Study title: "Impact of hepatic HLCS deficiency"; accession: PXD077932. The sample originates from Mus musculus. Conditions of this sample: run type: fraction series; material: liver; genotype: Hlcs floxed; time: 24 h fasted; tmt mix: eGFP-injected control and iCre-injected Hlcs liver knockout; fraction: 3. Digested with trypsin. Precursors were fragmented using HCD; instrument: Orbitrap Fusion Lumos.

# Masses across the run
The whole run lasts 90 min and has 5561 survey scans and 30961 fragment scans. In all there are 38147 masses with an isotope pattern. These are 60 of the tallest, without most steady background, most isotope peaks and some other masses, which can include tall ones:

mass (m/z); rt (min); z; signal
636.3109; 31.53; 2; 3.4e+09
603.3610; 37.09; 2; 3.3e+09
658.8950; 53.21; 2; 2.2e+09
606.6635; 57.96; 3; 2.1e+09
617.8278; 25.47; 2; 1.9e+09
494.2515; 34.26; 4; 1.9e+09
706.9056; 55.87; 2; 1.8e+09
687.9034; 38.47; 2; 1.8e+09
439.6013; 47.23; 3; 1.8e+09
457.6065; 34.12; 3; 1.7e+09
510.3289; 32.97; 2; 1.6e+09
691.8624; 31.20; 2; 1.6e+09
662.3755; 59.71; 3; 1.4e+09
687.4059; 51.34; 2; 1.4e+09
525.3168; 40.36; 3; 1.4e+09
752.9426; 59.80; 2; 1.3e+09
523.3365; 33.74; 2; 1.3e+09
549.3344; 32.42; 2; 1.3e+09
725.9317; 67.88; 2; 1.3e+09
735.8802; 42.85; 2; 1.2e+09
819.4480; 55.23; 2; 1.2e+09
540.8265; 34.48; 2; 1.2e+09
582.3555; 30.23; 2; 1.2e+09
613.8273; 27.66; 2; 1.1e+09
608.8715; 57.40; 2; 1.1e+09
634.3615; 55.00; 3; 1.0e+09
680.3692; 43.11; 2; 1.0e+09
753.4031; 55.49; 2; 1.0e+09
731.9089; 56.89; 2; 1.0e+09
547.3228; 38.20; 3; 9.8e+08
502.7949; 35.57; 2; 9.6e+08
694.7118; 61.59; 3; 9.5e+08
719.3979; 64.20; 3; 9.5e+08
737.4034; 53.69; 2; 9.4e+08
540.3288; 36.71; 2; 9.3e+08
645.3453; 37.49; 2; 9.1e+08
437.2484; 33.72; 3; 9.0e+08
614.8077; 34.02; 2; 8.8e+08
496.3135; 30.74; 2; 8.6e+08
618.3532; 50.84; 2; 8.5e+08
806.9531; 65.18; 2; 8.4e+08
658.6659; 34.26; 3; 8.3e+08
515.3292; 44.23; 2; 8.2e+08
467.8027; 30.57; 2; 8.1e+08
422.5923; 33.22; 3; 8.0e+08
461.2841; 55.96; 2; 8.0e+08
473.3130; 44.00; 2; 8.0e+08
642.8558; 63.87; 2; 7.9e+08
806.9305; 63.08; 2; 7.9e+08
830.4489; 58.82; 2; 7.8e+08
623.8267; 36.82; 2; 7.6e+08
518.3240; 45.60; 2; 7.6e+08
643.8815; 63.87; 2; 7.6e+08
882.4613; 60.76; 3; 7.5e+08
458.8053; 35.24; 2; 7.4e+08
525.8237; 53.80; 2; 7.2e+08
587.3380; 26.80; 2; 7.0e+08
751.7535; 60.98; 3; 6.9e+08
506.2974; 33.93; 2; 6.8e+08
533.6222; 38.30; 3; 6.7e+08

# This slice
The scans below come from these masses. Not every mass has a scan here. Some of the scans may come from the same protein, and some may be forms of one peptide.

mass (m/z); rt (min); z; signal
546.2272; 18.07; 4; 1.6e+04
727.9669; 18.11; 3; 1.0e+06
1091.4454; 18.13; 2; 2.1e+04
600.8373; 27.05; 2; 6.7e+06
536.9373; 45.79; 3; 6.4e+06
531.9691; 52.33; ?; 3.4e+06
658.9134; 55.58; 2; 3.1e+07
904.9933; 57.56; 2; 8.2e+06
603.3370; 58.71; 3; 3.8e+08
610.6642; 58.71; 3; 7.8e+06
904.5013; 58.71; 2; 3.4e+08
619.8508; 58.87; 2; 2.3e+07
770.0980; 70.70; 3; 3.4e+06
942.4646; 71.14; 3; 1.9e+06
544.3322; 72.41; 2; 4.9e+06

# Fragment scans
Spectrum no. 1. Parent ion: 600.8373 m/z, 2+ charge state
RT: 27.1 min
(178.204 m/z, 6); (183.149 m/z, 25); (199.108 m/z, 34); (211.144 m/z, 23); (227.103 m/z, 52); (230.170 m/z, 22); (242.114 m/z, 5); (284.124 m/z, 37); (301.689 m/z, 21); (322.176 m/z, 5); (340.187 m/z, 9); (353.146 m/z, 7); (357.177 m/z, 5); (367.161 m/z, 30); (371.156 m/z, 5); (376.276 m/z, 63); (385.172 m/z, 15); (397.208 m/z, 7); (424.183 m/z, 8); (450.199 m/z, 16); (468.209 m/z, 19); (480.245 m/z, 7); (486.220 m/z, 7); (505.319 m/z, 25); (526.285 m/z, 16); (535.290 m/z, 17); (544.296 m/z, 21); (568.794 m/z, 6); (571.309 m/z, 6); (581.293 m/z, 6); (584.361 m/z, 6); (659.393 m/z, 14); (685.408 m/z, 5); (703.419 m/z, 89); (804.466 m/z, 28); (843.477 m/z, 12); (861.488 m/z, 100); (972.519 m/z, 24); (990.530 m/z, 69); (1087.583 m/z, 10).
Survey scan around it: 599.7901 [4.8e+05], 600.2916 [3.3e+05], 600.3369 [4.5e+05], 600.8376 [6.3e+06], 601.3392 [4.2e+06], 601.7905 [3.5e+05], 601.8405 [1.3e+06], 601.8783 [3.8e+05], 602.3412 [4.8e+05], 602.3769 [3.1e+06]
Matches: {"LPEGTTPEK[TMT6plex]": "high"}
Source protein: Serotransferrin (Tf, Q921I1)
Interpreted peaks:
183.149,a2
199.108,TP internal
211.144,b2
227.103,PE internal
230.170,tag ion
284.124,PEG internal
322.176,b3-H2O
340.187,b3
357.177,GTTP internal
376.276,y1
385.172,PEGT internal
397.208,b4
480.245,b5-H2O
486.220,PEGTT internal
505.319,y2
535.290,y8-H2O^2+
544.296,y8^2+
581.293,b6-H2O
584.361,y3-H2O
685.408,y4-H2O
703.419,y4
804.466,y5
843.477,y6-H2O
861.488,y6
972.519,y7-H2O
990.530,y7
1087.583,y8

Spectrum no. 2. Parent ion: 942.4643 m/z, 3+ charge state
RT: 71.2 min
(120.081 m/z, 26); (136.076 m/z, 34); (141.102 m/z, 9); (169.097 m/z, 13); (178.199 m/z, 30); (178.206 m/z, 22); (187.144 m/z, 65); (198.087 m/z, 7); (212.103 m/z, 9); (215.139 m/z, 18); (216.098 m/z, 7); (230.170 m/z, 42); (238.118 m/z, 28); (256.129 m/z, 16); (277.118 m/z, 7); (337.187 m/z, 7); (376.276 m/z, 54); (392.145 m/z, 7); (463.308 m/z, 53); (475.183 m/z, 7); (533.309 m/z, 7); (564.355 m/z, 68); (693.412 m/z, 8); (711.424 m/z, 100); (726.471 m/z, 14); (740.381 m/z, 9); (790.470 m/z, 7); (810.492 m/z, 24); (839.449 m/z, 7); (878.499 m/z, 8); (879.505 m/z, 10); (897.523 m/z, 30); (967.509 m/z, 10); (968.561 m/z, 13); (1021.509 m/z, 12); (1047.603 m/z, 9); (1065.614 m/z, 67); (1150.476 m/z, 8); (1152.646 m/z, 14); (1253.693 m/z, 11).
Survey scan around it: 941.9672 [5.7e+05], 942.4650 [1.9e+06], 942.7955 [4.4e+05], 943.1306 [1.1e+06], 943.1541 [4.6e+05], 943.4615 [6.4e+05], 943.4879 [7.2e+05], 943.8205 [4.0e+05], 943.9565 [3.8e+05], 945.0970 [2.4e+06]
Matches: {"TIEDFESMNTYLQTSPASVFTSK[TMT6plex]": "high"}
Source protein: Arylamine N-acetyltransferase 2 (Nat2, P50295)
Interpreted peaks:
120.081,immonium F
136.076,immonium Y
141.102,PA-CO internal
169.097,PA internal
187.144,a2
198.087,NT-H2O internal
215.139,b2
216.098,NT internal
230.170,tag ion
238.118,SPA-H2O internal
256.129,SPA internal
277.118,FE internal
376.276,y1
392.145,EDF internal
463.308,y2
533.309,y8^2+
564.355,y3
693.412,y4-H2O
711.424,y4
810.492,y5
879.505,y6-H2O
897.523,y6
968.561,y7
1047.603,y8-H2O
1065.614,y8
1150.476,b10-H2O
1152.646,y9
1253.693,y10

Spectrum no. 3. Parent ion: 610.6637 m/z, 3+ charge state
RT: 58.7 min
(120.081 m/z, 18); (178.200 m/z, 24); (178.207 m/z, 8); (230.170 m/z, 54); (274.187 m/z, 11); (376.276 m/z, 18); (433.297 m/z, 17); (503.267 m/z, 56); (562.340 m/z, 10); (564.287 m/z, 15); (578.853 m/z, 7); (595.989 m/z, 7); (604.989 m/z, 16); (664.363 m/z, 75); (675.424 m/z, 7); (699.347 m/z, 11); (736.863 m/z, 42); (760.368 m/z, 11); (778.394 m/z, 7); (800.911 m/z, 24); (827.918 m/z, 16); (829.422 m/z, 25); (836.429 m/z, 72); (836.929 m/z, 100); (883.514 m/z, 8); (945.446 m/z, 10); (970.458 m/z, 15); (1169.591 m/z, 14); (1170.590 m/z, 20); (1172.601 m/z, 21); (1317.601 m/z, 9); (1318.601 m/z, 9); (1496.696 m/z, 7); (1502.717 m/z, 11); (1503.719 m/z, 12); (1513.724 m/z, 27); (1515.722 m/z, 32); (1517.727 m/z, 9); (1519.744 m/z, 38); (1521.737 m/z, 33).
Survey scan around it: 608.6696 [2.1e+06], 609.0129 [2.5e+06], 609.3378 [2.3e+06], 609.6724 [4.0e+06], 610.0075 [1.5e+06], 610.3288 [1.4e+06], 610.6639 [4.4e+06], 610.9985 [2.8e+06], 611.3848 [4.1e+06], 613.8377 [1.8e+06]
Matches: no confident match

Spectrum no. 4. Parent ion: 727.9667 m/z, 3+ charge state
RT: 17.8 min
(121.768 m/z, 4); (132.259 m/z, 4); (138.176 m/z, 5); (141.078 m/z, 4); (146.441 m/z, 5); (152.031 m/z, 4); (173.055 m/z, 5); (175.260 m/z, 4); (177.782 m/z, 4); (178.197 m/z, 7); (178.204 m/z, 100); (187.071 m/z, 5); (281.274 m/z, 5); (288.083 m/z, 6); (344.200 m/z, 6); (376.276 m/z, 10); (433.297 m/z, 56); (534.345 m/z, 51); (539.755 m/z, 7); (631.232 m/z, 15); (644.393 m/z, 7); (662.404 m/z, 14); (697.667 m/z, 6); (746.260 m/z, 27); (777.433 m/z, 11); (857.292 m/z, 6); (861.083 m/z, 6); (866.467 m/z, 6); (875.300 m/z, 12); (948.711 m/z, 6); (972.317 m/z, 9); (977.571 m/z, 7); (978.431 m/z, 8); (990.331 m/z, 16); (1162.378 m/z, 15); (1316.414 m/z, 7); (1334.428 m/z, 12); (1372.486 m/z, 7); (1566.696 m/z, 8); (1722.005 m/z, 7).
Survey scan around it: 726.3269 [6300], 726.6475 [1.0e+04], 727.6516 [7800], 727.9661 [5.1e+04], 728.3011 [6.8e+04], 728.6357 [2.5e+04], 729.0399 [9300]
Matches: {"ERDDDDEDGDGDADGATGK[TMT6plex]": "high"}
Source protein: Methionine aminopeptidase 2 (Metap2, O08663)
Interpreted peaks:
173.055,DG internal
187.071,DA internal
288.083,DGD internal
376.276,y1
433.297,y2
534.345,y3
631.232,b5
644.393,y5-H2O
662.404,y5
746.260,b6
777.433,y6
857.292,b7-H2O
875.300,b7
972.317,b8-H2O
990.331,b8
1162.378,b10
1316.414,b12-H2O
1334.428,b12

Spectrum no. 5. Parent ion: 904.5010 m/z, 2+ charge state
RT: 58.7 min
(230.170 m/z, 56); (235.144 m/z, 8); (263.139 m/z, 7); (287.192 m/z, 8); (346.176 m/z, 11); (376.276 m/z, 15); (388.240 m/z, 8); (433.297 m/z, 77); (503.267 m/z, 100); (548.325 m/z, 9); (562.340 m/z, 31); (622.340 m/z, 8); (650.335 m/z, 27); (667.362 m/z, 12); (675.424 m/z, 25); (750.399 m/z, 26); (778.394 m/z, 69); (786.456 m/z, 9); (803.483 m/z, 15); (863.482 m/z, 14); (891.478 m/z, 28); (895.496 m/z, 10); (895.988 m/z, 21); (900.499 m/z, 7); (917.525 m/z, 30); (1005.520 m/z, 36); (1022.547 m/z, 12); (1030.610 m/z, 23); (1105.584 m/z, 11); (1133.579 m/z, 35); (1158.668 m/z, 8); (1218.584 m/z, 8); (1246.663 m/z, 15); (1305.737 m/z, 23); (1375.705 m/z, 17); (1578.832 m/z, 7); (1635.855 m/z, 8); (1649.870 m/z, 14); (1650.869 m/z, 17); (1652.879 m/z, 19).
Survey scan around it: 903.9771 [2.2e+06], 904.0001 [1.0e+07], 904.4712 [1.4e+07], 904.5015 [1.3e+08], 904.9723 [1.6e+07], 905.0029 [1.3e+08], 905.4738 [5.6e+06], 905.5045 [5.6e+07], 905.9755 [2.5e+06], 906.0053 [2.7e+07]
Matches: {"[TMT6plex]-GTDFQLNQLEGK[TMT6plex]": "high"}
Source protein: Serotransferrin (Tf, Q921I1)
Interpreted peaks:
230.170,tag ion
287.192,b1
376.276,y1
388.240,b2
433.297,y2
503.267,b3
562.340,y3
622.340,a4
650.335,b4
675.424,y4
750.399,a5
778.394,b5
786.456,y5-NH3
803.483,y5
863.482,a6
891.478,b6
895.496,precursor-H2O^2+
895.988,precursor-NH3^2+
900.499,y6-NH3
917.525,y6
1005.520,b7
1030.610,y7
1105.584,a8
1133.579,b8
1158.668,y8
1246.663,b9
1305.737,y9
1375.705,b10

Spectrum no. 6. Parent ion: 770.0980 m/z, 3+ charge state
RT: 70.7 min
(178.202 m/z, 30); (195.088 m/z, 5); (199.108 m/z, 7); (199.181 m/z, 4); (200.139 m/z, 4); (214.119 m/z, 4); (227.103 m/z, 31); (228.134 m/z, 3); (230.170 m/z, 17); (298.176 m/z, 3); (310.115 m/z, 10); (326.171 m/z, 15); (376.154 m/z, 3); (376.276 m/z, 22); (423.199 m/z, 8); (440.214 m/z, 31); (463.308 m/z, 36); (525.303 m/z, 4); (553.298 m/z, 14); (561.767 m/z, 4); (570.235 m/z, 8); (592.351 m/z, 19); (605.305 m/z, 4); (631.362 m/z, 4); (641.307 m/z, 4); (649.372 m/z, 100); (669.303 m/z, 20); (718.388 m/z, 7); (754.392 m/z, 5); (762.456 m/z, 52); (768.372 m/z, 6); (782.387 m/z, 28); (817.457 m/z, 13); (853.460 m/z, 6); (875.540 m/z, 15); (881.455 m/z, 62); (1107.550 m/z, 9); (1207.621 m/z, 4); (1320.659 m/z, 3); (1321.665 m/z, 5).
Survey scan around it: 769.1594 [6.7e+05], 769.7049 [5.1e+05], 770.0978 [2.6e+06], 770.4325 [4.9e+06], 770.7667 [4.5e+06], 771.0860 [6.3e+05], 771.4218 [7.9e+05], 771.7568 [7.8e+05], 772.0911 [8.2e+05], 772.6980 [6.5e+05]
Matches: {"GHDIM[Oxidation]VLVPEVNLLLGESK[TMT6plex]": "high"}
Source protein: UDP-glucuronosyltransferase 1A6 (Ugt1a6, Q64435)
Interpreted peaks:
195.088,b2
199.108,PE-CO internal
200.139,NL-CO internal
214.119,VN internal
227.103,PE internal
228.134,NL internal
230.170,tag ion
310.115,b3
326.171,VPE internal
376.154,DIM[Oxidation] internal
376.276,y1
423.199,b4
440.214,PEVN internal
463.308,y2
553.298,PEVNL internal
570.235,b5
592.351,y3
605.305,b6-CH4SO
631.362,y4-H2O
641.307,a6
649.372,y4
669.303,b6
718.388,b7-CH4SO
754.392,a7
762.456,y5
782.387,b7
817.457,b8-CH4SO
853.460,a8
875.540,y6
881.455,b8
1107.550,b10
1320.659,b12
1321.665,b12 M+1

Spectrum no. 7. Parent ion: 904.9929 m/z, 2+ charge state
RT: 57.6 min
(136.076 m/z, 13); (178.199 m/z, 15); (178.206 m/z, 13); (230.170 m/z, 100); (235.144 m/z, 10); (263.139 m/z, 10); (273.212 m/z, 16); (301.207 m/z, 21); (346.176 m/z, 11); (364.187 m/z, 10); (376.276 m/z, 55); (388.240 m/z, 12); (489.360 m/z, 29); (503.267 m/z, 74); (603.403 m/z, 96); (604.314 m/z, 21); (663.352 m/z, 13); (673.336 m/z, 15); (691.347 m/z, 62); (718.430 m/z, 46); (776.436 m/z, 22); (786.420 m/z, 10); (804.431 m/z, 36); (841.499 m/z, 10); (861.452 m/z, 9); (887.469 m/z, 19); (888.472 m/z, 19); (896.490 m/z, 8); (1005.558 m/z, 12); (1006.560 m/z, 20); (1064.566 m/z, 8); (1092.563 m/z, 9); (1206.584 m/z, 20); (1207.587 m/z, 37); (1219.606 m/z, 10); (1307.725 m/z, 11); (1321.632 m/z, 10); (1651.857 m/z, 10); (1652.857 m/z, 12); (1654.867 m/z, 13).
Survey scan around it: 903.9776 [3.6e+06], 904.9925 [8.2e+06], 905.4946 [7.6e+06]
Matches: {"[TMT6plex]-ASDTSITWN[Deamidated]NLK[TMT6plex]": "high"}
Source protein: Serotransferrin (Tf, Q921I1)
Interpreted peaks:
230.170,tag ion
273.212,a1
301.207,b1
376.276,y1
388.240,b2
489.360,y2
503.267,b3
603.403,y3
604.314,b4
663.352,a5
673.336,b5-H2O
691.347,b5
718.430,y4
776.436,a6
786.420,b6-H2O
804.431,b6
887.469,b7-H2O
888.472,b7-H2O M+1
1005.558,y6
1206.584,b9

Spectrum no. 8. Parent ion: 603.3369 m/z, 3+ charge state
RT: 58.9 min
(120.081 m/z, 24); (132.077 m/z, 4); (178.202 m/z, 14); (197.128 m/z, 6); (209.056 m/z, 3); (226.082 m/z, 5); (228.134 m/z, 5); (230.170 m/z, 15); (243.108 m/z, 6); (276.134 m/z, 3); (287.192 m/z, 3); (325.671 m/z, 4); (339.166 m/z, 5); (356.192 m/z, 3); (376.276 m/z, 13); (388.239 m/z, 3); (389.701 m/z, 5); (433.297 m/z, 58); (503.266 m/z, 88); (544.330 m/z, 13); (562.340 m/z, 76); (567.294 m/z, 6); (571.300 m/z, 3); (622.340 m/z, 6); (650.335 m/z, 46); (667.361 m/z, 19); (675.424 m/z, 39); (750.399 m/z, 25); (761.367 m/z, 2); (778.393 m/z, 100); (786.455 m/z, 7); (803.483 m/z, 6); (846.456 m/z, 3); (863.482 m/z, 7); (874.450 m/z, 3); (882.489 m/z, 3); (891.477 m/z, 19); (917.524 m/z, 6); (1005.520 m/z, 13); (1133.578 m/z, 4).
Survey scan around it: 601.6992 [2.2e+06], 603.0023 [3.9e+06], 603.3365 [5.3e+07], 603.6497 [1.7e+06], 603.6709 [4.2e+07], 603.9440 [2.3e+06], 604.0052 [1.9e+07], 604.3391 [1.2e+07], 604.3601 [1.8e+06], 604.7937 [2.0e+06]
The same neutral mass as scan 5, in a different charge state and at about the same time. Recurring here: that scan's b7, b8, y1, y2, y3, y4, y5 and y6.
Matches: {"[TMT6plex]-GTDFQLNQLEGK[TMT6plex]": "high"}
Source protein: Serotransferrin (Tf, Q921I1)
Interpreted peaks:
120.081,immonium F
228.134,LN internal
230.170,tag ion
243.108,NQ internal
276.134,FQ internal
287.192,b1
356.192,QLN internal
376.276,y1
388.239,b2
433.297,y2
503.266,b3
544.330,y3-H2O
562.340,y3
622.340,a4
650.335,b4
675.424,y4
750.399,a5
761.367,b5-NH3
778.393,b5
786.455,y5-NH3
803.483,y5
863.482,a6
874.450,b6-NH3
891.477,b6
917.524,y6
1005.520,b7
1133.578,b8

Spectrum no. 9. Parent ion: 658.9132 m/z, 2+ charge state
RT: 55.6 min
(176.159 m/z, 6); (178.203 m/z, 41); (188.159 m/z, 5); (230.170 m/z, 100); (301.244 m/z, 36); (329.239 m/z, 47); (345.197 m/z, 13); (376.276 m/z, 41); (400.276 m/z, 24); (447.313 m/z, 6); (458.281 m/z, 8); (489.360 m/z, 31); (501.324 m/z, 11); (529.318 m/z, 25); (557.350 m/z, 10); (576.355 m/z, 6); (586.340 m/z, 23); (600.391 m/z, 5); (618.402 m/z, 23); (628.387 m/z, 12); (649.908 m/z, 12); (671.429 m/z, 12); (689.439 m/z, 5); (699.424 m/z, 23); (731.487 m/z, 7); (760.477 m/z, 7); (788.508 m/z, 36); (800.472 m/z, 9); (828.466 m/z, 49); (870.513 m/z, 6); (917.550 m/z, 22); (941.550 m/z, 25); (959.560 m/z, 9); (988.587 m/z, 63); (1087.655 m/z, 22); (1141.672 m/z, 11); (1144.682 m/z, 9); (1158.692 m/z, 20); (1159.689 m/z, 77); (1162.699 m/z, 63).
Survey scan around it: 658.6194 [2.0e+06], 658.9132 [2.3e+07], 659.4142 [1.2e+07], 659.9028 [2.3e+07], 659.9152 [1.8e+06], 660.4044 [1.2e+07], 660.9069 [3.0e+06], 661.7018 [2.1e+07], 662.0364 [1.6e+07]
Matches: {"[TMT6plex]-VAEGLELK[TMT6plex]": "high"}
Source protein: Delta(14)-sterol reductase TM7SF2 (Tm7sf2, Q71KT5)
Interpreted peaks:
230.170,tag ion
301.244,a1
329.239,b1
376.276,y1
400.276,b2
489.360,y2
501.324,a3
529.318,b3
586.340,b4
600.391,y3-H2O
618.402,y3
649.908,precursor-H2O^2+
671.429,a5
699.424,b5
731.487,y4
788.508,y5
800.472,a6
828.466,b6
917.550,y6
941.550,b7
988.587,y7

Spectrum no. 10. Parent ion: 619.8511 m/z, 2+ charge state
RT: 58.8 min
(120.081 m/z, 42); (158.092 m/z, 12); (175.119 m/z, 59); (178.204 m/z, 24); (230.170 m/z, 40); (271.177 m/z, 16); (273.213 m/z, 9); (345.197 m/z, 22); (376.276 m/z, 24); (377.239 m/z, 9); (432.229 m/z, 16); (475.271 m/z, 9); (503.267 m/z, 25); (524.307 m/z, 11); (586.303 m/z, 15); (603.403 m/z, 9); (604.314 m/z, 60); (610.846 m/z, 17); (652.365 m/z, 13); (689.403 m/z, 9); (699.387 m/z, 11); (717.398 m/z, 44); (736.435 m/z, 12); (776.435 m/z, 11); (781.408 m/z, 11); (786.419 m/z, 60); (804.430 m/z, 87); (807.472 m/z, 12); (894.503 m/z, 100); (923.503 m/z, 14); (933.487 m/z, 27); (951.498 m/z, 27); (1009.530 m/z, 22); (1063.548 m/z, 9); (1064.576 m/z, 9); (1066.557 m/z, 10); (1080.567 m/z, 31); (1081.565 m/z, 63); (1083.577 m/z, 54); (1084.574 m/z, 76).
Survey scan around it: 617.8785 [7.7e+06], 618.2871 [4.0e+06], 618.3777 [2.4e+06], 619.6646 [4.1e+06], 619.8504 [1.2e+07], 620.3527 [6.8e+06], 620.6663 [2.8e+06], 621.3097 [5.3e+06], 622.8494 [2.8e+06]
Matches: {"[TMT6plex]-DSATLSFLR": "high"}
Source protein: UDP-glucuronosyltransferase 1A6 (Ugt1a6, Q64435)
Interpreted peaks:
120.081,immonium F
158.092,y1-NH3
175.119,y1
230.170,tag ion
271.177,y2-NH3
345.197,b1
432.229,b2
475.271,a3
503.267,b3
586.303,b4-H2O
604.314,b4
610.846,precursor-H2O^2+
689.403,a5
699.387,b5-H2O
717.398,b5
736.435,y6
776.435,a6
786.419,b6-H2O
804.430,b6
807.472,y7
894.503,y8
923.503,a7
933.487,b7-H2O
951.498,b7
1064.576,b8

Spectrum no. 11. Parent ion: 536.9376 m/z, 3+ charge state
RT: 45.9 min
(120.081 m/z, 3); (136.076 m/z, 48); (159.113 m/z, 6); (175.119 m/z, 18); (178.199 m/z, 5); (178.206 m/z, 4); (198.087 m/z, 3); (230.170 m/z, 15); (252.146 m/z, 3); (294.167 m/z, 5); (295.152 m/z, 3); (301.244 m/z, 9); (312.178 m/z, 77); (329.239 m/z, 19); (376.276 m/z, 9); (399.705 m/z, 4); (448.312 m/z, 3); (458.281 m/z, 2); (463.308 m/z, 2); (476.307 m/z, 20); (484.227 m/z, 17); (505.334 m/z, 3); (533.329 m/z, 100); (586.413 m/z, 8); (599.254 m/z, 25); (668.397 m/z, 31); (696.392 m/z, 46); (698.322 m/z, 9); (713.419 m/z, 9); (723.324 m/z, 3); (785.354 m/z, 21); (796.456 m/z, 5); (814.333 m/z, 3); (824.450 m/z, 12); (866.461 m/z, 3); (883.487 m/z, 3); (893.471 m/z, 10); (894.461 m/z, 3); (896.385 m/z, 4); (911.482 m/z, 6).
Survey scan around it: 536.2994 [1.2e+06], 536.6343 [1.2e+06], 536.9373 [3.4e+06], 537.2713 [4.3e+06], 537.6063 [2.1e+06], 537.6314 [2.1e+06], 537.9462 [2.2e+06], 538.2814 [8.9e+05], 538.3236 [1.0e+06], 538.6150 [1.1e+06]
Matches: {"[TMT6plex]-VFGYQSVDGDHR": "high"}
Source protein: 7-alpha-hydroxycholest-4-en-3-one 12-alpha-hydroxylase (Cyp8b1, O88962)
Interpreted peaks:
120.081,immonium F
136.076,immonium Y
175.119,y1
230.170,tag ion
294.167,y2-H2O
295.152,y2-NH3
301.244,a1
312.178,y2
329.239,b1
448.312,a2
476.307,b2
484.227,y4
505.334,a3
533.329,b3
599.254,y5
668.397,a4
696.392,b4
698.322,y6
785.354,y7
796.456,a5
824.450,b5
883.487,a6
893.471,b6-H2O
894.461,b6-NH3
896.385,y8-NH3
911.482,b6

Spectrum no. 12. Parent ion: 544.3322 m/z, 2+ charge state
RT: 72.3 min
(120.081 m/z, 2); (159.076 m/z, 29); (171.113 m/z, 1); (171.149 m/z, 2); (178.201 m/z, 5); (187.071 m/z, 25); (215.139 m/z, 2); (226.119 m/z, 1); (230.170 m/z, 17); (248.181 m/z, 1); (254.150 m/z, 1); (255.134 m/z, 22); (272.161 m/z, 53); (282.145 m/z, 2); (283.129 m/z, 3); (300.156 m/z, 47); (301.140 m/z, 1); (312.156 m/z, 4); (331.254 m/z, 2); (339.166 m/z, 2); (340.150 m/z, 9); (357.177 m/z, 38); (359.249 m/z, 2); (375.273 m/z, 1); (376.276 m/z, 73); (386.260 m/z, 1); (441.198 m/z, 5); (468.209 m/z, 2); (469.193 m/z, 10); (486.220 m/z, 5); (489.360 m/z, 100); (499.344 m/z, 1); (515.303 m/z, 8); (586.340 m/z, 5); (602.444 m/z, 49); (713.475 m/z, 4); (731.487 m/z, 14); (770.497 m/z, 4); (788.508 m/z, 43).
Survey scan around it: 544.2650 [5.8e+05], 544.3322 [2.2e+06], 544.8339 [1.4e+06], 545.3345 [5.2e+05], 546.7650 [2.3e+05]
Matches: {"VAEGELLK[TMT6plex]": "low", "VAEGLELK[TMT6plex]": "very low"}
The peaks leave doubt about the order of one residue pair.
Interpreted peaks, assuming the first:
159.076,EG-CO internal
171.113,b2
187.071,EG internal
230.170,tag ion
272.161,a3
282.145,b3-H2O
300.156,b3
339.166,b4-H2O
357.177,b4
359.249,y1-NH3
376.276,y1
468.209,b5-H2O
486.220,b5
489.360,y2
602.444,y3
713.475,y4-H2O
731.487,y4
770.497,y5-H2O
788.508,y5

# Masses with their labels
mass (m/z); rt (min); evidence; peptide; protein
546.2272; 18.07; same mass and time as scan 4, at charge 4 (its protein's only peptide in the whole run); ERDDDDEDGDGDADGATGK[TMT6plex]; Metap2 (rests on one peptide)
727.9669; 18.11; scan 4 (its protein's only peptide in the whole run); ERDDDDEDGDGDADGATGK[TMT6plex]; Metap2 (rests on one peptide)
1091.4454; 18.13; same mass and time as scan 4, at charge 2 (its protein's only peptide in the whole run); ERDDDDEDGDGDADGATGK[TMT6plex]; Metap2 (rests on one peptide)
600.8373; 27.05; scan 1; LPEGTTPEK[TMT6plex]; Tf
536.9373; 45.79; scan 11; [TMT6plex]-VFGYQSVDGDHR; Cyp8b1
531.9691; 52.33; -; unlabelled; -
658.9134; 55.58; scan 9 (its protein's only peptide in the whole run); [TMT6plex]-VAEGLELK[TMT6plex]; Tm7sf2 (rests on one peptide)
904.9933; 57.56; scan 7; [TMT6plex]-ASDTSITWN[Deamidated]NLK[TMT6plex]; Tf
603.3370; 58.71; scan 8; [TMT6plex]-GTDFQLNQLEGK[TMT6plex]; Tf
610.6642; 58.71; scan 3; unlabelled; -
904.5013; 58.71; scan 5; [TMT6plex]-GTDFQLNQLEGK[TMT6plex]; Tf
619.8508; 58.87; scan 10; [TMT6plex]-DSATLSFLR; Ugt1a6
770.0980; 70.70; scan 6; GHDIM[Oxidation]VLVPEVNLLLGESK[TMT6plex]; Ugt1a6
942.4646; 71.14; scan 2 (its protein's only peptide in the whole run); TIEDFESMNTYLQTSPASVFTSK[TMT6plex]; Nat2 (rests on one peptide)
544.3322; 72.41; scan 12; VAEGELLK[TMT6plex] (uncertain); -

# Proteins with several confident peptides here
- Scans 1, 5, 7 and 8: 3 peptides of Serotransferrin (Tf, Q921I1). These scans cover residues 123-134, 456-467 and 659-667 of its 697 residues.
- Scans 6 and 10: 2 peptides of UDP-glucuronosyltransferase 1A6 (Ugt1a6, Q64435). These scans cover residues 53-71 and 132-140 of its 531 residues.